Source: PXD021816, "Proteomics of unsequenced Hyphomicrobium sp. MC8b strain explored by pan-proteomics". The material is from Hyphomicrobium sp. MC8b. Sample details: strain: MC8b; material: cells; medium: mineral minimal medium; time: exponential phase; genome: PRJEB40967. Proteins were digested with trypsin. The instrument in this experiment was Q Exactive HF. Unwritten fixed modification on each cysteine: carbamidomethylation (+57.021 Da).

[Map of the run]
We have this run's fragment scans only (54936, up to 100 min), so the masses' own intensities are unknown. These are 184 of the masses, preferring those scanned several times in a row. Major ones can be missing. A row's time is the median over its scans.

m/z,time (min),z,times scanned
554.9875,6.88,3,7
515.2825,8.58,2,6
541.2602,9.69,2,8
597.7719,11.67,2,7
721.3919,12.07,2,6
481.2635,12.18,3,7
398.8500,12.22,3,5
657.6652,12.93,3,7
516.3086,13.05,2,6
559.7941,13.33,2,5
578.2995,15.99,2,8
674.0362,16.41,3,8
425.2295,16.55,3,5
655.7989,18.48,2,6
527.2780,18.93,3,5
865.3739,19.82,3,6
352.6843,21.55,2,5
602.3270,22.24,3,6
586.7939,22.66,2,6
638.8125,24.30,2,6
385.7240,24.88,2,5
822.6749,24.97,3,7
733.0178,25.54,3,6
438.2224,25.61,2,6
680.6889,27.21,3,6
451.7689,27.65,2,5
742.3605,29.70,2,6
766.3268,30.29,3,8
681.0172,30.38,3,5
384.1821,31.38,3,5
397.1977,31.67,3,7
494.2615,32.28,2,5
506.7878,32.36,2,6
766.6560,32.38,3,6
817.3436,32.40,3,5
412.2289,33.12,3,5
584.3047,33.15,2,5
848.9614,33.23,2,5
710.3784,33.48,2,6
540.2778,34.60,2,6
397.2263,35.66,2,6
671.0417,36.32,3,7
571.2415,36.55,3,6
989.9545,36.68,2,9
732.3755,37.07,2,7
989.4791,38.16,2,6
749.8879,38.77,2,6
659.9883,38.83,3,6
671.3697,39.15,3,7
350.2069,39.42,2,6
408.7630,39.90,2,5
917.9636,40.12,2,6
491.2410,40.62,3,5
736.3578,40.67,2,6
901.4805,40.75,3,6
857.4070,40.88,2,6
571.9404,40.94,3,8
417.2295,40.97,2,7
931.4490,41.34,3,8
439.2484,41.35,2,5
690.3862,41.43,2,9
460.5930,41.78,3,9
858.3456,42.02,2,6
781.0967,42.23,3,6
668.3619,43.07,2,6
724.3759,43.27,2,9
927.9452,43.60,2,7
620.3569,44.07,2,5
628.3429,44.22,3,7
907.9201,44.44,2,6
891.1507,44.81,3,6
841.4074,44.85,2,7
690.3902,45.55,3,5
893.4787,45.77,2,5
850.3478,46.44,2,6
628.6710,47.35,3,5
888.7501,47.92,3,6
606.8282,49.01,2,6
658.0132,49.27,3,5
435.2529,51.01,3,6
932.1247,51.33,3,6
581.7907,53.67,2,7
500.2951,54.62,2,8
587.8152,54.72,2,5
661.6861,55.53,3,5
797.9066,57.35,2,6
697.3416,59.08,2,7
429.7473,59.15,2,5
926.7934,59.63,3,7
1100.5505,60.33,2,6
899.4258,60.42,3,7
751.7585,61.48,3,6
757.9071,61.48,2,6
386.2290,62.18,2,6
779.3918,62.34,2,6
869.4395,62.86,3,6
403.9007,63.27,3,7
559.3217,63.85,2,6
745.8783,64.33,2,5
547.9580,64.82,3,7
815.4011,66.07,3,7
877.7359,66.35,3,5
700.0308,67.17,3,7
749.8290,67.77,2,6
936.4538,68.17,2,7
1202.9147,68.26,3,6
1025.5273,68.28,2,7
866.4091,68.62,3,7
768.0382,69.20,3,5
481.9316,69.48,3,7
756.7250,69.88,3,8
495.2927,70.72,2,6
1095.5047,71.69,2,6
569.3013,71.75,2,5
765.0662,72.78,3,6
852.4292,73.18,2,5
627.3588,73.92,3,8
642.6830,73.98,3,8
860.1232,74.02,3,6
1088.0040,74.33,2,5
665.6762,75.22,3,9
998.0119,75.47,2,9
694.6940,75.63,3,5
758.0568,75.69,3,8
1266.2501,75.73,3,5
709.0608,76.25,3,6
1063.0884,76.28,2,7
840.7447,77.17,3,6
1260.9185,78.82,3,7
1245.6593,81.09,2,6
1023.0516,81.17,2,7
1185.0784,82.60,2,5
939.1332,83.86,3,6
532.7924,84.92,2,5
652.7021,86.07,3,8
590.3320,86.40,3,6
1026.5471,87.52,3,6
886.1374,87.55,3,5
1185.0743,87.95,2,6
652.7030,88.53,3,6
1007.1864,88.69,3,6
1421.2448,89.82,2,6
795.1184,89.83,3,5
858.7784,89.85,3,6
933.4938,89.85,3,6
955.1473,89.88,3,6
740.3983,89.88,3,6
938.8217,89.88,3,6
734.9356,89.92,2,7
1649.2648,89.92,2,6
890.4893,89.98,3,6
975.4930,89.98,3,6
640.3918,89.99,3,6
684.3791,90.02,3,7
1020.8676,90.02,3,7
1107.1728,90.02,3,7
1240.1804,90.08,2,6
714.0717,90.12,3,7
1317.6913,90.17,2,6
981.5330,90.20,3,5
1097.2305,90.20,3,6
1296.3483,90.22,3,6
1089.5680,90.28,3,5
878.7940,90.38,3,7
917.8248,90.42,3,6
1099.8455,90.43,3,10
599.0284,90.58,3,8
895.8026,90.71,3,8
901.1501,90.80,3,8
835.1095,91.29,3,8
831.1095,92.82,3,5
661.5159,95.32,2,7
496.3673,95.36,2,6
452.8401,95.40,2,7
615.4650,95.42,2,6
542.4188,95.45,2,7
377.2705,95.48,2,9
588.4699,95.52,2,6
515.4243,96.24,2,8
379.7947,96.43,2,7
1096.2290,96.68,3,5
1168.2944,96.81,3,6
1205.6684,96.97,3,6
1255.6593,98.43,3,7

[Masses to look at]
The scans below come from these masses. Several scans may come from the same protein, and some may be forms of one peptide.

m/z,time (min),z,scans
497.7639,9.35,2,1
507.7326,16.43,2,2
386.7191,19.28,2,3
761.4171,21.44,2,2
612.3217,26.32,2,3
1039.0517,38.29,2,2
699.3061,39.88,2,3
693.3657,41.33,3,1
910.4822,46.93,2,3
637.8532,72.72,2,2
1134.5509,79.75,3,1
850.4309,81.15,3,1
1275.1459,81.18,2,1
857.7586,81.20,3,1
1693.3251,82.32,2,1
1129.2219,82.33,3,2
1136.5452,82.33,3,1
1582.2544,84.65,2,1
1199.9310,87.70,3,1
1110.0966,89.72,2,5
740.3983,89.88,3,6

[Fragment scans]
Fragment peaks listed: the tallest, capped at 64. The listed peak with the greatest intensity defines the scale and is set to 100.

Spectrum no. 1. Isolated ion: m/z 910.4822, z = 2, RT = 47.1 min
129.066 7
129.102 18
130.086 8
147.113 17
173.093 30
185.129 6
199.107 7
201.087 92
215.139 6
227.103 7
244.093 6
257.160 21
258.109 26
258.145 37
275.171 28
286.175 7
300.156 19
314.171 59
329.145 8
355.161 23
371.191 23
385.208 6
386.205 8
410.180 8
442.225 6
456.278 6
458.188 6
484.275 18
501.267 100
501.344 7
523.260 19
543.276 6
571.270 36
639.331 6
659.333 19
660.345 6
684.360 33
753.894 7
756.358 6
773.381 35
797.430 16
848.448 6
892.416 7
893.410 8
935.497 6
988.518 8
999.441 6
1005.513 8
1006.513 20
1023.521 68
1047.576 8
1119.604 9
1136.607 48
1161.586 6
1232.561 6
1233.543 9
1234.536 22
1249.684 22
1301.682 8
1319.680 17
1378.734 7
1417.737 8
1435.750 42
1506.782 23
ID: AEIAGELILHNGTPEQK
Reliability: confident, 99%
Next best: none close
From: Acyl-CoA dehydrogenase domain-containing protein (HYPDE_23628, N0B796, Hyphomicrobium denitrificans)
Matched peaks:
m/z 129.066: int AG
m/z 129.102: y1-H2O
m/z 130.086: y1-NH3
m/z 147.113: y1
m/z 173.093: a2
m/z 185.129: int IA
m/z 199.107: int TP
m/z 201.087: b2
m/z 227.103: int PE
m/z 257.160: y2-H2O
m/z 258.109: int EQ
m/z 258.145: y2-NH3
m/z 275.171: y2
m/z 286.175: a3
m/z 300.156: int GEL
m/z 314.171: b3
m/z 355.161: int PEQ
m/z 371.191: int EIAG
m/z 385.208: b4
m/z 386.205: y3-H2O
m/z 410.180: int HNGT
m/z 442.225: b5
m/z 501.267: y4
m/z 543.276: a6
m/z 571.270: b6
m/z 659.333: y6
m/z 660.345: b13++
m/z 684.360: b7
m/z 753.894: y14++
m/z 756.358: y7-NH3
m/z 773.381: y7
m/z 797.430: b8
m/z 892.416: y8-H2O
m/z 893.410: y8-NH3
m/z 1005.513: y9-H2O
m/z 1006.513: y9-NH3
m/z 1023.521: y9
m/z 1047.576: b10
m/z 1136.607: y10
m/z 1249.684: y11
m/z 1301.682: b13-H2O
m/z 1319.680: b13
m/z 1378.734: y12
m/z 1417.737: y13-H2O
m/z 1435.750: y13
m/z 1506.782: y14

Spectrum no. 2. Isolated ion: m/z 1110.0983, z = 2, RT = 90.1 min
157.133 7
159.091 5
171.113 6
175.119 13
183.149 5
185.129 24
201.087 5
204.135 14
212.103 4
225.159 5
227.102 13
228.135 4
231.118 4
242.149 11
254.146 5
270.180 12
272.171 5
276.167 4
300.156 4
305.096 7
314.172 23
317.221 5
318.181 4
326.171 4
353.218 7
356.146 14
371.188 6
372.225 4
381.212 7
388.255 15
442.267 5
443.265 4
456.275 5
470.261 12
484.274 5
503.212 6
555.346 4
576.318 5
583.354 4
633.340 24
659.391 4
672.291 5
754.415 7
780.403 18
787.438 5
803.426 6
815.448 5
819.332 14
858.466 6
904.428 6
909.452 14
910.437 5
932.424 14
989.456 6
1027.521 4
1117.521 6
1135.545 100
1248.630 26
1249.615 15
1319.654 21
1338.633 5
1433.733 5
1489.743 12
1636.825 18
ID: LAELGVFGLALPEEFGGMALGK
Reliability: confident, 99%
Next best: none close
From: Acyl-CoA dehydrogenase domain-containing protein (HYPDE_23628, N0B796, Hyphomicrobium denitrificans)
Matched peaks:
m/z 157.133: a2
m/z 171.113: int LG
m/z 185.129: b2
m/z 201.087: int AE
m/z 204.135: y2
m/z 227.102: int PE
m/z 242.149: int GLA
m/z 270.180: int LGV
m/z 300.156: int ELG
m/z 314.172: b3
m/z 317.221: y3
m/z 318.181: int FGL
m/z 356.146: int PEE
m/z 388.255: y4
m/z 484.274: b5
m/z 503.212: int PEEF
m/z 555.346: a6
m/z 576.318: y6
m/z 583.354: b6
m/z 633.340: y7
m/z 780.403: y8
m/z 787.438: b8
m/z 909.452: y9
m/z 1117.521: y11-H2O
m/z 1135.545: y11
m/z 1248.630: y12
m/z 1319.654: y13
m/z 1636.825: y16

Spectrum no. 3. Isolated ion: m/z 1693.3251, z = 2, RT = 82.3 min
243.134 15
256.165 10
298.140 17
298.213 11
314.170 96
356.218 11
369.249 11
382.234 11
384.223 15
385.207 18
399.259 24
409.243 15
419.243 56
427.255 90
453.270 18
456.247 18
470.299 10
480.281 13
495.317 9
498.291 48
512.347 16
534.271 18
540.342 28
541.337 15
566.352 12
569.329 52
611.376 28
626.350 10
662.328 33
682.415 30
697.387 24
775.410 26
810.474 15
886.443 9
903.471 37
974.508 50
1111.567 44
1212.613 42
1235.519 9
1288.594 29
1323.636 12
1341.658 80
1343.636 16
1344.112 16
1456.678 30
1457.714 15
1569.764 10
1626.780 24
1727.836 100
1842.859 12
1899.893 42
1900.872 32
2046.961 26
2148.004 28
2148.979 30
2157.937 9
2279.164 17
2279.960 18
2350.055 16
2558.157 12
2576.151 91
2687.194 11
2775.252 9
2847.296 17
ID: LGELIAVQPDAMTFGDTGLDETHAQIQDLMR
Reliability: confident, 98%
Next best: none close
From: a variant or close relative of Acyl-CoA dehydrogenase domain-containing protein (HYPDE_23628, N0B796, Hyphomicrobium denitrificans)
Matched peaks:
m/z 243.134: int EL
m/z 298.213: int LIA
m/z 356.218: int ELI
m/z 419.243: y3
m/z 427.255: int ELIA
m/z 534.271: y4
m/z 662.328: y5
m/z 775.410: y6
m/z 886.443: y7-NH3
m/z 903.471: y7
m/z 974.508: y8
m/z 1111.567: y9
m/z 1212.613: y10
m/z 1323.636: y11-H2O
m/z 1341.658: y11
m/z 1456.678: y12
m/z 1569.764: y13
m/z 1626.780: y14
m/z 1727.836: y15
m/z 1842.859: y16
m/z 1899.893: y17
m/z 2046.961: y18
m/z 2148.004: y19
m/z 2350.055: y21

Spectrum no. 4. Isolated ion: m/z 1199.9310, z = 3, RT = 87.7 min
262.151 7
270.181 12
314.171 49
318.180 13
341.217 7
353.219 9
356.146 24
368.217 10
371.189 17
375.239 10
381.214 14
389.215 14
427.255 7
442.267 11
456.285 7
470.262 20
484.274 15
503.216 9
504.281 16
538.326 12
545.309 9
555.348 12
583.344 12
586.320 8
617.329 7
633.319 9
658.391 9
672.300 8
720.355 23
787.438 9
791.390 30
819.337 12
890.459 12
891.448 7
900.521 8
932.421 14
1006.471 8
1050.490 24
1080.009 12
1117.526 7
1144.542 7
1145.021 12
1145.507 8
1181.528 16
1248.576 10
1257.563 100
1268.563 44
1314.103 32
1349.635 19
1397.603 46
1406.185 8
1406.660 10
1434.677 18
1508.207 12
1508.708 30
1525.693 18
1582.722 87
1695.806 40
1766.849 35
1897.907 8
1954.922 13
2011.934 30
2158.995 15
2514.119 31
Against scan 2, the neutral mass is about 1378.59 Da heavier. Recurring here: scan 2's b3, b5, b6 and b8. Moved by the same mass: scan 2's y2 to 1582.722 (y14 here), y3 to 1695.806 (y15 here), y4 to 1766.849 (y16 here), y6 to 1954.922 (y18 here), y7 to 2011.934 (y19 here).
ID: LAELGVFGLALPEEFGGMALGKESMCVASEELSR
Reliability: confident, 99%
Next best: none close
From: Acyl-CoA dehydrogenase domain-containing protein (HYPDE_23628, N0B796, Hyphomicrobium denitrificans)
Matched peaks:
m/z 262.151: y2
m/z 270.181: int LGV
m/z 314.171: b3
m/z 318.180: int FGL
m/z 356.146: int PEE
m/z 375.239: y3
m/z 427.255: b4
m/z 456.285: a5
m/z 484.274: b5
m/z 503.216: int PEEF
m/z 504.281: y4
m/z 555.348: a6
m/z 583.344: b6
m/z 633.319: y5
m/z 720.355: y6
m/z 787.438: b8
m/z 791.390: y7
m/z 890.459: y8
m/z 900.521: b9
m/z 1006.471: y19++
m/z 1050.490: y9
m/z 1080.009: y20++
m/z 1144.542: y21++
m/z 1181.528: y10
m/z 1248.576: y23-H2O++
m/z 1257.563: y23++
m/z 1268.563: y11
m/z 1314.103: y24++
m/z 1349.635: y25++
m/z 1397.603: y12
m/z 1406.185: y26++
m/z 1434.677: y27++
m/z 1508.207: y28++
m/z 1508.708: y28++ iso1
m/z 1525.693: y13
m/z 1582.722: y14
m/z 1695.806: y15
m/z 1766.849: y16
m/z 1897.907: y17
m/z 1954.922: y18
m/z 2011.934: y19
m/z 2158.995: y20
m/z 2514.119: y23

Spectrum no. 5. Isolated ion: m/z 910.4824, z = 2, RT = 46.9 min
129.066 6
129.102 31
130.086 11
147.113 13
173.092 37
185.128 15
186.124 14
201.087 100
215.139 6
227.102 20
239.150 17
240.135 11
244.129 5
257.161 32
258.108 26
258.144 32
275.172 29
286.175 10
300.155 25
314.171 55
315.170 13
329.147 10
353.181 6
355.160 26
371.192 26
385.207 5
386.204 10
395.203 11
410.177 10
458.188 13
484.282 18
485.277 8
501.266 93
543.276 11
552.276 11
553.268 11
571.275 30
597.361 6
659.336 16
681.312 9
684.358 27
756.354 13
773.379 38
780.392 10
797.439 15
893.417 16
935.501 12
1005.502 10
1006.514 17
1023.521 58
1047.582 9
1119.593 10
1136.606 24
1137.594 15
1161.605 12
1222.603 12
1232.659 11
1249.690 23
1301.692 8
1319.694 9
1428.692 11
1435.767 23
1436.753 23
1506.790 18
Same precursor as scan 1 and at about the same time. The peaks in common include that scan's y2, y4, y6, y7, y9, y10, y11 and y14.
ID: AEIAGELILHNGTPEQK
Reliability: confident, 99%
Next best: none close
From: Acyl-CoA dehydrogenase domain-containing protein (HYPDE_23628, N0B796, Hyphomicrobium denitrificans)
Matched peaks:
m/z 129.066: int AG
m/z 129.102: y1-H2O
m/z 130.086: y1-NH3
m/z 147.113: y1
m/z 173.092: a2
m/z 185.128: int IA
m/z 201.087: b2
m/z 227.102: int PE
m/z 258.108: int EQ
m/z 258.144: y2-NH3
m/z 275.172: y2
m/z 286.175: a3
m/z 300.155: int GEL
m/z 314.171: b3
m/z 355.160: int PEQ
m/z 371.192: int EIAG
m/z 385.207: b4
m/z 386.204: y3-H2O
m/z 410.177: int HNGT
m/z 501.266: y4
m/z 543.276: a6
m/z 571.275: b6
m/z 659.336: y6
m/z 684.358: b7
m/z 756.354: y7-NH3
m/z 773.379: y7
m/z 797.439: b8
m/z 893.417: y8-NH3
m/z 1005.502: y9-H2O
m/z 1023.521: y9
m/z 1047.582: b10
m/z 1136.606: y10
m/z 1232.659: y11-NH3
m/z 1249.690: y11
m/z 1301.692: b13-H2O
m/z 1319.694: b13
m/z 1506.790: y14
Probable second peptide in the scan: GKALDLAQTAAVEGYNAK (2+, m/z 910.48): b2 186.124, b3 257.161, y5 552.276, y7 780.392, y12 1222.603

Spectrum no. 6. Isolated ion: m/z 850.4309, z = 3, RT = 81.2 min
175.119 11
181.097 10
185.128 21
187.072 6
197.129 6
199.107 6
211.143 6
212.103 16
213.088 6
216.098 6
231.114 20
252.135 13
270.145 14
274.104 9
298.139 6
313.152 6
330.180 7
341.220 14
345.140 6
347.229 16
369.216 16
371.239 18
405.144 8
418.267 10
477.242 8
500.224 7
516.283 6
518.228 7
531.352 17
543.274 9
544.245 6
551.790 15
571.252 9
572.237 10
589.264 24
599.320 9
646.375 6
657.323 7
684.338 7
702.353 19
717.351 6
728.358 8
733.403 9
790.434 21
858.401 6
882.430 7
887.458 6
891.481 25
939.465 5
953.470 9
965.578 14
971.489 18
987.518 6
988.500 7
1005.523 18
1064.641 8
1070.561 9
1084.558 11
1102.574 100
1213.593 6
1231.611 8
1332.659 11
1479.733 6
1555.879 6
ID: IASGEMLPTAVFTEPNTGSDLASLK
Reliability: confident, 99%
Next best: none close
From: Acyl-CoA dehydrogenase domain-containing protein (HYPDE_23628, N0B796, Hyphomicrobium denitrificans)
Matched peaks:
m/z 181.097: int PT-H2O
m/z 185.128: b2
m/z 187.072: int GE
m/z 199.107: int PT
m/z 211.143: int LP
m/z 212.103: int PN
m/z 216.098: int NT
m/z 252.135: int PTA-H2O
m/z 270.145: int PTA
m/z 274.104: int SGE
m/z 313.152: int PNT
m/z 345.140: int ASGE
m/z 347.229: y3
m/z 369.216: int PTAV
m/z 405.144: int SGEM
m/z 418.267: y4
m/z 516.283: int PTAVF
m/z 531.352: y5
m/z 543.274: y11-NH3++
m/z 551.790: y11++
m/z 571.252: b6-H2O
m/z 589.264: b6
m/z 646.375: y6
m/z 684.338: b7-H2O
m/z 702.353: b7
m/z 733.403: y7
m/z 790.434: y8
m/z 882.430: b9-H2O
m/z 891.481: y9
m/z 953.470: b10-H2O
m/z 971.489: b10
m/z 987.518: y10-H2O
m/z 988.500: y10-NH3
m/z 1005.523: y10
m/z 1070.561: b11
m/z 1084.558: y11-H2O
m/z 1102.574: y11
m/z 1213.593: y12-H2O
m/z 1231.611: y12
m/z 1332.659: y13
m/z 1479.733: y14

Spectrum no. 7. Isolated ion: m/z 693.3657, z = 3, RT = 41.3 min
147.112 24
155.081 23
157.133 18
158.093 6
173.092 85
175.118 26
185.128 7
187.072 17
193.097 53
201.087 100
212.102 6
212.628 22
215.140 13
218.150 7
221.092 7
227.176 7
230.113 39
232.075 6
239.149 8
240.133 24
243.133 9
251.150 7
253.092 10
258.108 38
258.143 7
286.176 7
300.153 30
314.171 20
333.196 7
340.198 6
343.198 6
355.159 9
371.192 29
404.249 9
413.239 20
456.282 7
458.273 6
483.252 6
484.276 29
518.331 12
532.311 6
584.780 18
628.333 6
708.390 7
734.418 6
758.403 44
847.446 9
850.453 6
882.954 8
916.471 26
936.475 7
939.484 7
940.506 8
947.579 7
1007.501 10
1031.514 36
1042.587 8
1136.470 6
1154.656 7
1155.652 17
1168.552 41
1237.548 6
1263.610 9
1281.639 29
Against scan 5, this peptide measures about 258.13 Da heavier. Recurring here: scan 5's b2, b3 and y1. Shifted by that mass: that scan's y7 to 1031.514 (y9 here), y9 to 1281.639 (y11 here).
ID: AEIAGELILHN[+0.9840]GTPEQKEK
Reliability: confident, 99%
Next best: none close
From: Acyl-CoA dehydrogenase domain-containing protein (HYPDE_23628, N0B796, Hyphomicrobium denitrificans)
Matched peaks:
m/z 147.112: y1
m/z 157.133: int IA-CO
m/z 173.092: a2
m/z 185.128: int IA
m/z 187.072: int GE
m/z 201.087: b2
m/z 215.140: int EI-CO
m/z 227.176: int LI
m/z 230.113: int EQ-CO
m/z 243.133: int EI
m/z 251.150: int LH
m/z 253.092: int HN[+0.9840]
m/z 258.108: int EQ
m/z 258.143: y2-H2O
m/z 286.176: a3
m/z 300.153: int GEL
m/z 314.171: b3
m/z 355.159: int PEQ
m/z 371.192: y6-NH3++
m/z 404.249: y3
m/z 413.239: int GELI
m/z 483.252: int PEQK
m/z 532.311: y4
m/z 584.780: y10++
m/z 758.403: y6
m/z 847.446: y15++
m/z 882.954: y16++
m/z 916.471: y8
m/z 939.484: y17++
m/z 1031.514: y9
m/z 1168.552: y10
m/z 1263.610: y11-H2O
m/z 1281.639: y11

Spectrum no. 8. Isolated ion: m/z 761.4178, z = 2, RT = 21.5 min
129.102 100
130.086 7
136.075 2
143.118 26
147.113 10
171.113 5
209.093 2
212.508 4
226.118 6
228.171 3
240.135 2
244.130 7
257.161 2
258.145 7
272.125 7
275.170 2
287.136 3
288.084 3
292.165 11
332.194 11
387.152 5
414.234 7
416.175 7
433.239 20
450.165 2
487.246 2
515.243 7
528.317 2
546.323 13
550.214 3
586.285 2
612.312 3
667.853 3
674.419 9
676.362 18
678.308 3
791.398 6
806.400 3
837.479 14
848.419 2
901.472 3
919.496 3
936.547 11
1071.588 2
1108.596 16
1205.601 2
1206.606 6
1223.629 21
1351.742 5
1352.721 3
ID: AVKDGDVYKITGQK
Reliability: confident, 99%
Next best: none close
From: Acyl-CoA dehydrogenase domain-containing protein (HYPDE_23628, N0B796, Hyphomicrobium denitrificans)
Matched peaks:
m/z 129.102: y1-H2O
m/z 130.086: y1-NH3
m/z 136.075: Y immonium
m/z 143.118: a2
m/z 147.113: y1
m/z 171.113: b2
m/z 228.171: int VK
m/z 244.130: int KD
m/z 257.161: y2-H2O
m/z 258.145: y2-NH3
m/z 272.125: int GDV
m/z 275.170: y2
m/z 287.136: int TGQ
m/z 288.084: int DGD
m/z 292.165: int YK
m/z 332.194: y3
m/z 387.152: int DGDV
m/z 414.234: b4
m/z 416.175: int KDGD
m/z 433.239: y4
m/z 528.317: y5-H2O
m/z 546.323: y5
m/z 586.285: b6
m/z 612.312: y11++
m/z 667.853: y12-NH3++
m/z 674.419: y6
m/z 676.362: y12++
m/z 837.479: y7
m/z 848.419: b8
m/z 936.547: y8
m/z 1071.588: b10-H2O
m/z 1108.596: y10
m/z 1205.601: y11-H2O
m/z 1206.606: y11-NH3
m/z 1223.629: y11
m/z 1351.742: y12

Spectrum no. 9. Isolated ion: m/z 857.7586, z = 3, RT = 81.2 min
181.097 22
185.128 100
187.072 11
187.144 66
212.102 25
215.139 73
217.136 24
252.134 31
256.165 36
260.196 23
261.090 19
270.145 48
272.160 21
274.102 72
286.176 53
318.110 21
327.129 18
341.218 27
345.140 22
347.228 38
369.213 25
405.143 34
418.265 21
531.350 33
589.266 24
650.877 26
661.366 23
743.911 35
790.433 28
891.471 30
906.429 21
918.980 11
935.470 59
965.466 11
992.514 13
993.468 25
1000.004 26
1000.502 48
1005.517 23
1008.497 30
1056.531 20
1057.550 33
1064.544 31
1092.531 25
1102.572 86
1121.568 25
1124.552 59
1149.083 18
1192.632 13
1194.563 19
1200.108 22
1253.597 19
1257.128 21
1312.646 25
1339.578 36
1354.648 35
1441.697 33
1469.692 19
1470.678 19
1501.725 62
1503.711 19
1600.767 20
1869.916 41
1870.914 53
Compared with scan 6, this peptide measures about 21.98 Da heavier. The peaks in common include scan 6's b6, y3, y4, y5, y8, y9, y10 and y11. Shifted by that mass: that scan's y12 to 1253.597, y13 to 1354.648, y14 to 1501.725.
ID: IASGEMLPTAVFTEPNTGSDLASLK, carrying a sodium ion in place of a proton (+21.982 Da) at an undetermined site
Reliability: probable, 90%
Next best: none close
From: Acyl-CoA dehydrogenase domain-containing protein (HYPDE_23628, N0B796, Hyphomicrobium denitrificans)
Matched peaks:
m/z 185.128: b2
m/z 252.134: int PTA-H2O
m/z 260.196: y2
m/z 270.145: int PTA
m/z 272.160: b3
m/z 274.102: int SGE
m/z 318.110: int GEM
m/z 345.140: int ASGE
m/z 347.228: y3
m/z 369.213: int PTAV
m/z 405.143: int SGEM
m/z 418.265: y4
m/z 531.350: y5
m/z 589.266: b6
m/z 790.433: y8
m/z 891.471: y9
m/z 935.470: y18++
m/z 1005.517: y10
m/z 1102.572: y11
m/z 1253.597: y12
m/z 1354.648: y13
m/z 1441.697: a14
m/z 1469.692: b14
m/z 1501.725: y14
m/z 1600.767: y15
m/z 1869.916: y18
m/z 1870.914: y18 iso1

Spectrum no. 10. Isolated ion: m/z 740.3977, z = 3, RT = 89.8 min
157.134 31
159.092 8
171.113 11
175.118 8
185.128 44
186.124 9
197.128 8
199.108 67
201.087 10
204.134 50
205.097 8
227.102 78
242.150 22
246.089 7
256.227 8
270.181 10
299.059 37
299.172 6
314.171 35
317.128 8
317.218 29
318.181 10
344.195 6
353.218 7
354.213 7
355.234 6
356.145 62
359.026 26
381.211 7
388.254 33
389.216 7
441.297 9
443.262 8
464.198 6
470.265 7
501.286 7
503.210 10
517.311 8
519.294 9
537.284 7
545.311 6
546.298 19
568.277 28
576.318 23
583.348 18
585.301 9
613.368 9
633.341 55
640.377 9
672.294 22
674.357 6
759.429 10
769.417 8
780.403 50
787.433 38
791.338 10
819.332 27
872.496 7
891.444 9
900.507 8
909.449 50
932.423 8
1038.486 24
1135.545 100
The same neutral mass as scan 2, at another charge and at about the same time. The peaks in common include that scan's y2, y3, y4, y6, y7, y8, y9 and y11.
ID: LAELGVFGLALPEEFGGMALGK
Reliability: confident, 99%
Next best: none close
From: Acyl-CoA dehydrogenase domain-containing protein (HYPDE_23628, N0B796, Hyphomicrobium denitrificans)
Matched peaks:
m/z 157.134: a2
m/z 171.113: int LG
m/z 185.128: b2
m/z 186.124: y2-H2O
m/z 199.108: int PE-CO
m/z 201.087: int AE
m/z 204.134: y2
m/z 205.097: int FG
m/z 227.102: int PE
m/z 242.150: int GLA
m/z 246.089: int GGM
m/z 270.181: int LGV
m/z 314.171: b3
m/z 317.128: int GGMA
m/z 317.218: y3
m/z 318.181: int FGL
m/z 355.234: int GLAL
m/z 356.145: int PEE
m/z 388.254: y4
m/z 389.216: int FGLA
m/z 503.210: int PEEF
m/z 519.294: y5
m/z 568.277: y11++
m/z 576.318: y6
m/z 583.348: b6
m/z 633.341: y7
m/z 769.417: b8-H2O
m/z 780.403: y8
m/z 787.433: b8
m/z 891.444: y9-H2O
m/z 900.507: b9
m/z 909.449: y9
m/z 1038.486: y10
m/z 1135.545: y11

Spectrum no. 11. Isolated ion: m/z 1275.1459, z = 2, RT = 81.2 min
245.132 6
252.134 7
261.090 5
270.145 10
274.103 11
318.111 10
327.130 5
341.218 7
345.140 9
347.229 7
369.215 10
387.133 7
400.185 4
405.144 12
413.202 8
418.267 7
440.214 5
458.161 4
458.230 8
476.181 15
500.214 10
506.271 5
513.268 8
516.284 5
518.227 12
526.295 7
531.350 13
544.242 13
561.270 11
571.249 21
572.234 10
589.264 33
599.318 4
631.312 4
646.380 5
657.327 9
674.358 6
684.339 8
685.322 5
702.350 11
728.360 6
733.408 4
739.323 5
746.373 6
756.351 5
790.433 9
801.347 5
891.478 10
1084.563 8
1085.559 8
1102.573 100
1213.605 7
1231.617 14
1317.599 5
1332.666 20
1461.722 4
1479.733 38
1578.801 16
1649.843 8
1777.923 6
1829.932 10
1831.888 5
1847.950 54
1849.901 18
The same neutral mass as scan 6, in a different charge state and at about the same time. The peaks in common include that scan's y6, y7, y8, y9, y11, y12, y13 and y14.
ID: IASGEMLPTAVFTEPNTGSDLASLK
Reliability: confident, 99%
Next best: none close
From: Acyl-CoA dehydrogenase domain-containing protein (HYPDE_23628, N0B796, Hyphomicrobium denitrificans)
Matched peaks:
m/z 245.132: int ML
m/z 252.134: int PTA-H2O
m/z 261.090: int EM
m/z 270.145: int PTA
m/z 274.103: int SGE
m/z 318.111: int GEM
m/z 345.140: int ASGE
m/z 347.229: y3
m/z 369.215: int PTAV
m/z 405.144: int SGEM
m/z 418.267: y4
m/z 440.214: b5-H2O
m/z 516.284: int PTAVF
m/z 531.350: y5
m/z 561.270: a6
m/z 571.249: b6-H2O
m/z 572.234: int PNTGSD
m/z 589.264: b6
m/z 646.380: y6
m/z 674.358: a7
m/z 684.339: b7-H2O
m/z 702.350: b7
m/z 733.408: y7
m/z 790.433: y8
m/z 891.478: y9
m/z 1084.563: y11-H2O
m/z 1085.559: y11-H2O iso1
m/z 1102.573: y11
m/z 1213.605: y12-H2O
m/z 1231.617: y12
m/z 1332.666: y13
m/z 1461.722: y14-H2O
m/z 1479.733: y14
m/z 1578.801: y15
m/z 1649.843: y16
m/z 1829.932: y18-H2O
m/z 1847.950: y18

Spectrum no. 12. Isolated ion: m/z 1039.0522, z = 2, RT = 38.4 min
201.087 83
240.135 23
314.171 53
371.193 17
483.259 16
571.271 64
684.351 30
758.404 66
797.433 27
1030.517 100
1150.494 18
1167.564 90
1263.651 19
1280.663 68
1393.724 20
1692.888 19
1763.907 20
Compared with scan 7, this peptide measures about 0.99 Da lighter. The peaks in common include scan 7's b2, b3 and y6. Moved by the same mass: scan 7's y9 to 1030.517, y10 to 1167.564, y11 to 1280.663.
ID: AEIAGELILHNGTPEQKEK
Reliability: confident, 99%
Next best: none close
From: Acyl-CoA dehydrogenase domain-containing protein (HYPDE_23628, N0B796, Hyphomicrobium denitrificans)
Matched peaks:
m/z 201.087: b2
m/z 314.171: b3
m/z 371.193: int EIAG
m/z 483.259: int PEQK
m/z 571.271: b6
m/z 684.351: b7
m/z 758.404: y6
m/z 797.433: b8
m/z 1030.517: y9
m/z 1167.564: y10
m/z 1263.651: y11-NH3
m/z 1280.663: y11
m/z 1393.724: y12
m/z 1692.888: y15
m/z 1763.907: y16

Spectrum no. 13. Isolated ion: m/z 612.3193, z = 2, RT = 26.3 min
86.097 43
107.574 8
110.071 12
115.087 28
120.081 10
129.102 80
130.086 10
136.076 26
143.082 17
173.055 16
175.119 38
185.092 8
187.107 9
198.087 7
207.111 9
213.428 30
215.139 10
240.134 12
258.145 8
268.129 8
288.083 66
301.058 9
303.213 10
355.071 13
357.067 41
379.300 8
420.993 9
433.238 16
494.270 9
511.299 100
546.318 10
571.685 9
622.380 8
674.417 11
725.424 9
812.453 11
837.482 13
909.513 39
Relative to scan 8, this peptide measures about 298.20 Da lighter. The peaks in common include scan 8's y4, y5, y6 and y7. Moved by the same mass: that scan's b6 to 288.083 (b3 here).
ID: DGDVYKITGQK
Reliability: probable, 95%
Next best: none close
From: Acyl-CoA dehydrogenase domain-containing protein (HYPDE_23628, N0B796, Hyphomicrobium denitrificans)
Matched peaks:
m/z 86.097: L/I immonium
m/z 129.102: y1-H2O
m/z 130.086: y1-NH3
m/z 136.076: Y immonium
m/z 173.055: b2
m/z 258.145: y2-NH3
m/z 288.083: b3
m/z 433.238: y4
m/z 546.318: y5
m/z 674.417: y6
m/z 837.482: y7

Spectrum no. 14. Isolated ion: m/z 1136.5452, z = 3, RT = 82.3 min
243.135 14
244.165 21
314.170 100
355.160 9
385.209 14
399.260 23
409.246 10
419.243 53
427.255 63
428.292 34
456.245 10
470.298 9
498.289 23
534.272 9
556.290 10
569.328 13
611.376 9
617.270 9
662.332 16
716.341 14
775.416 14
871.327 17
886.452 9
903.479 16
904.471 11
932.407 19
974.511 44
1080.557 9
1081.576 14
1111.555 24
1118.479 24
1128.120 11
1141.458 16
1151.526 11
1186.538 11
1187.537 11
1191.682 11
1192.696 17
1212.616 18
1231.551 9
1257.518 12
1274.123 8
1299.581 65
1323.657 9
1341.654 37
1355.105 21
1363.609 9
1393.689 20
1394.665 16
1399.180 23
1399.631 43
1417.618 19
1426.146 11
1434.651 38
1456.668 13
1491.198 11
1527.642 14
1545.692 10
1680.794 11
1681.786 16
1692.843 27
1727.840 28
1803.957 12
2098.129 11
ID: LGELIAVQPDAMTFGDTGLDETHAQIQDLMR + a sodium ion in place of a proton (+21.982 Da) (site open)
Reliability: possible, 40%
Next best: none close
From: a variant or close relative of Acyl-CoA dehydrogenase domain-containing protein (HYPDE_23628, N0B796, Hyphomicrobium denitrificans), if the peptide is right
Matched peaks:
m/z 419.243: y3
m/z 427.255: int ELIA
m/z 534.272: y4
m/z 556.290: y9++
m/z 662.332: y5
m/z 775.416: y6
m/z 886.452: y7-NH3
m/z 903.479: y7
m/z 974.511: y8
m/z 1186.538: y21++
m/z 1212.616: y10
m/z 1323.657: y11-H2O
m/z 1341.654: y11
m/z 1680.794: b16
m/z 1681.786: b16 iso1
m/z 1727.840: y15

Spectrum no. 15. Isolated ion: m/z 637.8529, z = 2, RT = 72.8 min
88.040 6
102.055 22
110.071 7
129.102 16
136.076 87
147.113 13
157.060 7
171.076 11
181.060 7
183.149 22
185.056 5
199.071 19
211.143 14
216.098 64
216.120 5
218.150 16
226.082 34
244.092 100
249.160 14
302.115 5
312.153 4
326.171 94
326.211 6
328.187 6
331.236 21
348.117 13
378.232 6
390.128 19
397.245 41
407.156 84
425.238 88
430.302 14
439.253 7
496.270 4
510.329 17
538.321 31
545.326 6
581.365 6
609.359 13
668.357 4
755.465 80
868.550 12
ID: NEYIPLDVIAK
Reliability: confident, 99%
Next best: none close
From: a variant or close relative of Acyl-CoA dehydrogenase domain-containing protein (HYPDE_23628, N0B796, Hyphomicrobium denitrificans)
Matched peaks:
m/z 88.040: D immonium
m/z 102.055: E immonium
m/z 129.102: y1-H2O
m/z 136.076: Y immonium
m/z 147.113: y1
m/z 183.149: int IP-CO
m/z 211.143: int IP
m/z 216.098: a2
m/z 218.150: y2
m/z 226.082: b2-H2O
m/z 244.092: b2
m/z 326.171: int PLD
m/z 328.187: int LDV
m/z 331.236: y3
m/z 378.232: y7++
m/z 390.128: b3-NH3
m/z 407.156: b3
m/z 425.238: int PLDV
m/z 430.302: y4
m/z 439.253: int IPLD
m/z 538.321: int PLDVI
m/z 545.326: y5
m/z 609.359: int PLDVIA
m/z 755.465: y7
m/z 868.550: y8

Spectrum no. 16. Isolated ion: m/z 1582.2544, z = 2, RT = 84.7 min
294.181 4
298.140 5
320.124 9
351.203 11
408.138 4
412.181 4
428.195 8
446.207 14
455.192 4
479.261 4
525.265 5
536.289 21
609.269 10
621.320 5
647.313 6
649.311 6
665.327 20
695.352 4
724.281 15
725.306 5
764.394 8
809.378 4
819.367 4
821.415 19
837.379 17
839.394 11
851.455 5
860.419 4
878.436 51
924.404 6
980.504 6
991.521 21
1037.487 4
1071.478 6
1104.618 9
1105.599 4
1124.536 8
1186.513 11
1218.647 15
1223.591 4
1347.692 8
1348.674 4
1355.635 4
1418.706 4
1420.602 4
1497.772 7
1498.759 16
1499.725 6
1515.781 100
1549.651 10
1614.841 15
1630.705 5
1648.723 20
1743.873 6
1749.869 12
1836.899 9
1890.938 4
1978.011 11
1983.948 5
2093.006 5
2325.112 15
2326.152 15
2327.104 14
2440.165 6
ID: GM[+15.9949]KEFDISFDNFEVPAD[+14.0157]SLLGGVEGQGFK
Reliability: possible, 50%
Next best: GM[+15.9949]KEFDISFDNFE[+14.0157]VPADSLLGGVEGQGFK (unlikely, 35%)
From: a variant or close relative of Acyl-CoA dehydrogenase domain-containing protein (HYPDE_23628, N0B796, Hyphomicrobium denitrificans)
Matched peaks, assuming the first:
m/z 294.181: y2
m/z 298.140: int PAD[+14.0157]
m/z 351.203: y3
m/z 479.261: y4
m/z 536.289: y5
m/z 609.269: b5
m/z 647.313: y6-H2O
m/z 665.327: y6
m/z 764.394: y7
m/z 819.367: b7-H2O
m/z 821.415: y8
m/z 837.379: b7
m/z 860.419: y9-H2O
m/z 878.436: y9
m/z 924.404: b8
m/z 980.504: y19-H2O++
m/z 991.521: y10
m/z 1071.478: b9
m/z 1104.618: y11
m/z 1186.513: b10
m/z 1978.011: y19
m/z 2093.006: y20
m/z 2327.104: y22
m/z 2440.165: y23

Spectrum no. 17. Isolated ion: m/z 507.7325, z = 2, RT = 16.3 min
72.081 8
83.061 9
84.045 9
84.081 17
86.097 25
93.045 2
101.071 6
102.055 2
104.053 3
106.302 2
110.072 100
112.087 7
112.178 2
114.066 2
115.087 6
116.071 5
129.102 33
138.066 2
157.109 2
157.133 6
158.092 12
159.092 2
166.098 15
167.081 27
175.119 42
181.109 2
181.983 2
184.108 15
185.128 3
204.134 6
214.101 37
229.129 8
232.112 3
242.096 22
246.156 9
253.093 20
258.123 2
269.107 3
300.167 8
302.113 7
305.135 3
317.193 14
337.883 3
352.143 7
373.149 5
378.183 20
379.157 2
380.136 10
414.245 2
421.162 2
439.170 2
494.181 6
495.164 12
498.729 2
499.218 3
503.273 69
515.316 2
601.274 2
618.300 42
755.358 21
ID: QMHDWAAR
Reliability: confident, 99%
Next best: none close
From: a variant or close relative of Acyl-CoA dehydrogenase domain-containing protein (HYPDE_23628, N0B796, Hyphomicrobium denitrificans)
Matched peaks:
m/z 84.045: Q-NH3 immonium
m/z 101.071: a1
m/z 104.053: M immonium
m/z 110.072: H immonium
m/z 112.087: R-NH3 immonium
m/z 157.109: y1-H2O
m/z 158.092: y1-NH3
m/z 159.092: W immonium
m/z 175.119: y1
m/z 229.129: y2-NH3
m/z 232.112: a2
m/z 242.096: b2-H2O
m/z 246.156: y2
m/z 253.093: int HD
m/z 258.123: int WA
m/z 269.107: int MH
m/z 300.167: y3-NH3
m/z 302.113: int DW
m/z 317.193: y3
m/z 373.149: int DWA
m/z 378.183: y6++
m/z 379.157: b3-H2O
m/z 380.136: b3-NH3
m/z 439.170: int HDW
m/z 494.181: b4-H2O
m/z 495.164: b4-NH3
m/z 498.729: precursor-H2O++
m/z 499.218: precursor-NH3++
m/z 503.273: y4
m/z 601.274: y5-NH3
m/z 618.300: y5
m/z 755.358: y6

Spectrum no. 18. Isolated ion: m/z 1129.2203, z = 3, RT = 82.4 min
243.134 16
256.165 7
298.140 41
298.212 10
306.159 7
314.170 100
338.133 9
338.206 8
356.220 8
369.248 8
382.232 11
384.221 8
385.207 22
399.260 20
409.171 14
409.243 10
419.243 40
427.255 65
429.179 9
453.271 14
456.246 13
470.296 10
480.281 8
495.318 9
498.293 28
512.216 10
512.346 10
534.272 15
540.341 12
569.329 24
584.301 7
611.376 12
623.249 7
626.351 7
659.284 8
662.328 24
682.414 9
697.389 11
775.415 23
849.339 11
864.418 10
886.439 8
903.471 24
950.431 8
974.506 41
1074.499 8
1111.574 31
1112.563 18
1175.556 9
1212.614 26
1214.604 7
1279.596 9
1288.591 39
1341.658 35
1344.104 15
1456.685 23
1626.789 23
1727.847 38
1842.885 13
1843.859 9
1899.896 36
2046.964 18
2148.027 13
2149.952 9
The same neutral mass as scan 3, in a different charge state and at about the same time. Recurring here: scan 3's y11, y12, y14, y15, y16, y17, y18 and y19.
ID: LGELIAVQPDAMTFGDTGLDETHAQIQDLMR
Reliability: confident, 98%
Next best: none close
From: a variant or close relative of Acyl-CoA dehydrogenase domain-containing protein (HYPDE_23628, N0B796, Hyphomicrobium denitrificans)
Matched peaks:
m/z 243.134: int EL
m/z 298.212: int LIA
m/z 306.159: y2
m/z 338.206: int ELI-H2O
m/z 356.220: int ELI
m/z 419.243: y3
m/z 427.255: int ELIA
m/z 534.272: y4
m/z 662.328: y5
m/z 775.415: y6
m/z 864.418: y15++
m/z 886.439: y7-NH3
m/z 903.471: y7
m/z 950.431: y17++
m/z 974.506: y8
m/z 1074.499: y19++
m/z 1111.574: y9
m/z 1175.556: y21++
m/z 1212.614: y10
m/z 1341.658: y11
m/z 1456.685: y12
m/z 1626.789: y14
m/z 1727.847: y15
m/z 1842.885: y16
m/z 1899.896: y17
m/z 2046.964: y18
m/z 2148.027: y19

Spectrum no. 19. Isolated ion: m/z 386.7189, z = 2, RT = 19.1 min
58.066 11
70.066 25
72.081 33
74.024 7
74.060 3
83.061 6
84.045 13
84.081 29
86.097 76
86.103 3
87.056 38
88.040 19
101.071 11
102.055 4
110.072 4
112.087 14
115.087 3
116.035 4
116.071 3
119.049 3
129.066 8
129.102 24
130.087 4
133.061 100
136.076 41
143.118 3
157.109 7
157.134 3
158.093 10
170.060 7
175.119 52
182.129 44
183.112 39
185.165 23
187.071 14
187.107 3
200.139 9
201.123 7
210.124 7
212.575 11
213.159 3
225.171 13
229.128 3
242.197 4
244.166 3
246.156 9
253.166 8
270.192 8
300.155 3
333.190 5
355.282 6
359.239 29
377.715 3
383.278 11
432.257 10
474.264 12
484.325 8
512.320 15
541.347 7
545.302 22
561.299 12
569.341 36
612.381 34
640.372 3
ID: RLLEGAN
Reliability: confident, 98%
Next best: none close
From: a variant or close relative of Acyl-CoA dehydrogenase domain-containing protein (HYPDE_23628, N0B796, Hyphomicrobium denitrificans)
Matched peaks:
m/z 84.045: E-H2O immonium
m/z 86.097: L/I immonium
m/z 87.056: N immonium
m/z 102.055: E immonium
m/z 112.087: R-NH3 immonium
m/z 116.035: y1-NH3
m/z 133.061: y1
m/z 187.071: y2-NH3
m/z 242.197: a2
m/z 253.166: b2-NH3
m/z 270.192: b2
m/z 300.155: int LEG
m/z 355.282: a3
m/z 377.715: precursor-H2O++
m/z 383.278: b3
m/z 484.325: a4
m/z 512.320: b4
m/z 541.347: a5
m/z 569.341: b5
m/z 612.381: a6
m/z 640.372: b6

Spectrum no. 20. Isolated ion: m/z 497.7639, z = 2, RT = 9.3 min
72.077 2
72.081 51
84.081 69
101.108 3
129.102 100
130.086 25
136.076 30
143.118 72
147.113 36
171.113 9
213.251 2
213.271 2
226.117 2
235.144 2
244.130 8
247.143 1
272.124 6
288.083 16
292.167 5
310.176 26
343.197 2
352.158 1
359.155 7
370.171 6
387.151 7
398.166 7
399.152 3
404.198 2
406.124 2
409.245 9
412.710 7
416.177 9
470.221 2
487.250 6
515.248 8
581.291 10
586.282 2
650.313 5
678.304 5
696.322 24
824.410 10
Relative to scan 8, the neutral mass is about 527.31 Da lighter. The peaks in common include scan 8's b2, b6 and y1. Moved by the same mass, divided by the ion's charge: scan 8's y7 to 310.176 (y2 here), y8 to 409.245 (y3 here), y10 to 581.291 (y5 here), y11 to 696.322 (y6 here), y12++ to 412.710 (y7++ here).
ID: AVKDGDVYK
Reliability: confident, 99%
Next best: none close
From: Acyl-CoA dehydrogenase domain-containing protein (HYPDE_23628, N0B796, Hyphomicrobium denitrificans)
Matched peaks:
m/z 72.081: V immonium
m/z 84.081: K-NH3 immonium
m/z 101.108: K immonium
m/z 129.102: y1-H2O
m/z 130.086: y1-NH3
m/z 136.076: Y immonium
m/z 143.118: a2
m/z 147.113: y1
m/z 171.113: b2
m/z 244.130: int KD
m/z 272.124: int GDV
m/z 288.083: int DGD
m/z 292.167: y2-H2O
m/z 310.176: y2
m/z 343.197: int VKD
m/z 387.151: int DGDV
m/z 404.198: y7-NH3++
m/z 409.245: y3
m/z 412.710: y7++
m/z 416.177: int KDGD
m/z 581.291: y5
m/z 586.282: b6
m/z 678.304: y6-H2O
m/z 696.322: y6
m/z 824.410: y7

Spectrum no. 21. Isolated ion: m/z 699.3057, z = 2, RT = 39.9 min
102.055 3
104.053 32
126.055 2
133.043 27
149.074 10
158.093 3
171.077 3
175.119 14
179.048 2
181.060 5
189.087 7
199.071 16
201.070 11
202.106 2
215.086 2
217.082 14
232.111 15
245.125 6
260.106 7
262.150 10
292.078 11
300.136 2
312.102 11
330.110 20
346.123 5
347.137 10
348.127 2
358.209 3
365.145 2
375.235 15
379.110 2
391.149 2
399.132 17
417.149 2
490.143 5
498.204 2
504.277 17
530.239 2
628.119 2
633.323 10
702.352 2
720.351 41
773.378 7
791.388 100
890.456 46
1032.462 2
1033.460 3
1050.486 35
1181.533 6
Against scan 4, this peptide measures about 2200.17 Da lighter. Shared peaks include that scan's y3, y4, y5, y6, y7, y8, y9 and y10.
ID: ESMCVASEELSR
Reliability: confident, 99%
Next best: none close
From: Acyl-CoA dehydrogenase domain-containing protein (HYPDE_23628, N0B796, Hyphomicrobium denitrificans)
Matched peaks:
m/z 102.055: a1
m/z 104.053: M immonium
m/z 133.043: C(cam) immonium
m/z 158.093: y1-NH3
m/z 175.119: y1
m/z 189.087: a2
m/z 199.071: b2-H2O
m/z 217.082: b2
m/z 232.111: int CV-CO
m/z 245.125: y2-NH3
m/z 260.106: int CV
m/z 262.150: y2
m/z 292.078: int MC
m/z 330.110: b3-H2O
m/z 346.123: int SEE
m/z 358.209: y3-NH3
m/z 375.235: y3
m/z 379.110: int SMC
m/z 391.149: int MCV
m/z 490.143: b4-H2O
m/z 504.277: y4
m/z 633.323: y5
m/z 720.351: y6
m/z 773.378: y7-H2O
m/z 791.388: y7
m/z 890.456: y8
m/z 1033.460: y9-NH3
m/z 1050.486: y9
m/z 1181.533: y10

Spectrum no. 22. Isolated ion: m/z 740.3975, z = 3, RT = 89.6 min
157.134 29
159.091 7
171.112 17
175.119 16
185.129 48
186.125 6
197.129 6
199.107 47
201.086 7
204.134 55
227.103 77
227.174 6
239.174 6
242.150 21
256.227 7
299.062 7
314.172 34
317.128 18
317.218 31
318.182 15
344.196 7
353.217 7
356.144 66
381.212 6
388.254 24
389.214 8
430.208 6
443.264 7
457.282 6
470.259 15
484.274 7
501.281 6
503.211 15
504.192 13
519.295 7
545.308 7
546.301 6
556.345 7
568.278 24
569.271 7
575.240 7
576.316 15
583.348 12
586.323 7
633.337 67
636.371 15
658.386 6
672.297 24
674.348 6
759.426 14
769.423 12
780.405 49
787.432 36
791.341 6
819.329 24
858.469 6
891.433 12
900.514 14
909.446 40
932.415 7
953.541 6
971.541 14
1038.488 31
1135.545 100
Same precursor as scan 10 and at about the same time. Shared peaks include that scan's y5, y6, y7, y8, y9, y10, y11 and y11++.
ID: LAELGVFGLALPEEFGGMALGK
Reliability: confident, 99%
Next best: none close
From: Acyl-CoA dehydrogenase domain-containing protein (HYPDE_23628, N0B796, Hyphomicrobium denitrificans)
Matched peaks:
m/z 157.134: a2
m/z 171.112: int LG
m/z 185.129: b2
m/z 186.125: y2-H2O
m/z 199.107: int PE-CO
m/z 201.086: int AE
m/z 204.134: y2
m/z 227.103: int PE
m/z 242.150: int GLA
m/z 314.172: b3
m/z 317.128: int GGMA
m/z 317.218: y3
m/z 318.182: int FGL
m/z 356.144: int PEE
m/z 388.254: y4
m/z 389.214: int FGLA
m/z 484.274: b5
m/z 503.211: int PEEF
m/z 519.295: y5
m/z 568.278: y11++
m/z 576.316: y6
m/z 583.348: b6
m/z 633.337: y7
m/z 769.423: b8-H2O
m/z 780.405: y8
m/z 787.432: b8
m/z 891.433: y9-H2O
m/z 900.514: b9
m/z 909.446: y9
m/z 953.541: b10-H2O
m/z 971.541: b10
m/z 1038.488: y10
m/z 1135.545: y11

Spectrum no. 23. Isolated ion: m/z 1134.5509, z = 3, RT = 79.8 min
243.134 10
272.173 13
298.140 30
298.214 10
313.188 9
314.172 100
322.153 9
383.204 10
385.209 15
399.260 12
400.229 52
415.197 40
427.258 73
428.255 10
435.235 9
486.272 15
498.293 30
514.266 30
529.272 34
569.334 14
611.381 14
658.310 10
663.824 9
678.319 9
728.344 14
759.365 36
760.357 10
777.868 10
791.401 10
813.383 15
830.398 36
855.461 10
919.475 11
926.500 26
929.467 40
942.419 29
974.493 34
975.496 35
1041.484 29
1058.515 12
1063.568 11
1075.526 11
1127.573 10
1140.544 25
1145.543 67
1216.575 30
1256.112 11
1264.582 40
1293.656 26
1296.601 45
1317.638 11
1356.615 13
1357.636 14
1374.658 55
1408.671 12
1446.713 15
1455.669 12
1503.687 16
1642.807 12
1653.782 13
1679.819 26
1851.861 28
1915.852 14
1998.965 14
ID: LGE[+14.0157]LIAAQPEAMTFGDTGLDETHAQIQDLM[+15.9949]R
Reliability: possible, 40%
Next best: none close
From: Acyl-CoA dehydrogenase domain-containing protein (HYPDE_23628, N0B796, Hyphomicrobium denitrificans), if the peptide is right
Matched peaks:
m/z 298.140: int PEA
m/z 298.214: int LIA
m/z 313.188: int AQI
m/z 314.172: b3
m/z 322.153: y2
m/z 399.260: a4
m/z 427.258: b4
m/z 435.235: y3
m/z 486.272: y4-CH4SO
m/z 611.381: b6
m/z 678.319: y5
m/z 728.344: y12-NH3++
m/z 791.401: y6
m/z 813.383: y14-NH3++
m/z 919.475: y7
m/z 1063.568: y9-CH4SO
m/z 1127.573: y9
m/z 1293.656: y11-CH4SO
m/z 1296.601: y23++
m/z 1357.636: y11
m/z 1455.669: y12-NH3
m/z 1642.807: y14
m/z 1915.852: y17
m/z 1998.965: y18-CH4SO

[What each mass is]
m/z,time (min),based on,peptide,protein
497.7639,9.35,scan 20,AVKDGDVYK,Acyl-CoA dehydrogenase domain-containing protein (N0B796)
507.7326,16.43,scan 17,QMHDWAAR,a variant or close relative of Acyl-CoA dehydrogenase domain-containing protein (N0B796)
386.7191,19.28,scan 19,RLLEGAN,a variant or close relative of Acyl-CoA dehydrogenase domain-containing protein (N0B796)
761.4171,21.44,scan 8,AVKDGDVYKITGQK,Acyl-CoA dehydrogenase domain-containing protein (N0B796)
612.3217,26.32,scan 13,DGDVYKITGQK,Acyl-CoA dehydrogenase domain-containing protein (N0B796)
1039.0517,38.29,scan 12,AEIAGELILHNGTPEQKEK,Acyl-CoA dehydrogenase domain-containing protein (N0B796)
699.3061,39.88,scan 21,ESMCVASEELSR,Acyl-CoA dehydrogenase domain-containing protein (N0B796)
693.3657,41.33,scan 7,AEIAGELILHN[+0.9840]GTPEQKEK,Acyl-CoA dehydrogenase domain-containing protein (N0B796)
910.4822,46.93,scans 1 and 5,AEIAGELILHNGTPEQK,Acyl-CoA dehydrogenase domain-containing protein (N0B796)
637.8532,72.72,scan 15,NEYIPLDVIAK,a variant or close relative of Acyl-CoA dehydrogenase domain-containing protein (N0B796)
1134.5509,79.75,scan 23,LGE[+14.0157]LIAAQPEAMTFGDTGLDETHAQIQDLM[+15.9949]R (only a guess),"Acyl-CoA dehydrogenase domain-containing protein (N0B796), if the peptide is right"
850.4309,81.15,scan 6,IASGEMLPTAVFTEPNTGSDLASLK,Acyl-CoA dehydrogenase domain-containing protein (N0B796)
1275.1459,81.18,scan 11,IASGEMLPTAVFTEPNTGSDLASLK,Acyl-CoA dehydrogenase domain-containing protein (N0B796)
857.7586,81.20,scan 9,"IASGEMLPTAVFTEPNTGSDLASLK and a sodium ion in place of a proton (+21.982 Da), position not fixed by the fragments",Acyl-CoA dehydrogenase domain-containing protein (N0B796)
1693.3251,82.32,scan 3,LGELIAVQPDAMTFGDTGLDETHAQIQDLMR,a variant or close relative of Acyl-CoA dehydrogenase domain-containing protein (N0B796)
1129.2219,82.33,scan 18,LGELIAVQPDAMTFGDTGLDETHAQIQDLMR,a variant or close relative of Acyl-CoA dehydrogenase domain-containing protein (N0B796)
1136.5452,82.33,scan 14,LGELIAVQPDAMTFGDTGLDETHAQIQDLMR with a sodium ion in place of a proton (+21.982 Da); the site is not settled (only a guess),"a variant or close relative of Acyl-CoA dehydrogenase domain-containing protein (N0B796), if the peptide is right"
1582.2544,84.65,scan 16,GM[+15.9949]KEFDISFDNFEVPAD[+14.0157]SLLGGVEGQGFK (site uncertain),a variant or close relative of Acyl-CoA dehydrogenase domain-containing protein (N0B796)
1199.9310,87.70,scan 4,LAELGVFGLALPEEFGGMALGKESMCVASEELSR,Acyl-CoA dehydrogenase domain-containing protein (N0B796)
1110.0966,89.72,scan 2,LAELGVFGLALPEEFGGMALGK,Acyl-CoA dehydrogenase domain-containing protein (N0B796)
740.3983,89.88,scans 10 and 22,LAELGVFGLALPEEFGGMALGK,Acyl-CoA dehydrogenase domain-containing protein (N0B796)

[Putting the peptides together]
- Scans 1, 2, 3, 4, 5, 6, 7, 8, 9, 10, 11, 12, 13, 15, 16, 17, 18, 19, 20, 21 and 22: 14 peptides of Acyl-CoA dehydrogenase domain-containing protein (HYPDE_23628, N0B796, Hyphomicrobium denitrificans) or of its close relatives. Scans 14 and 23 may belong here too.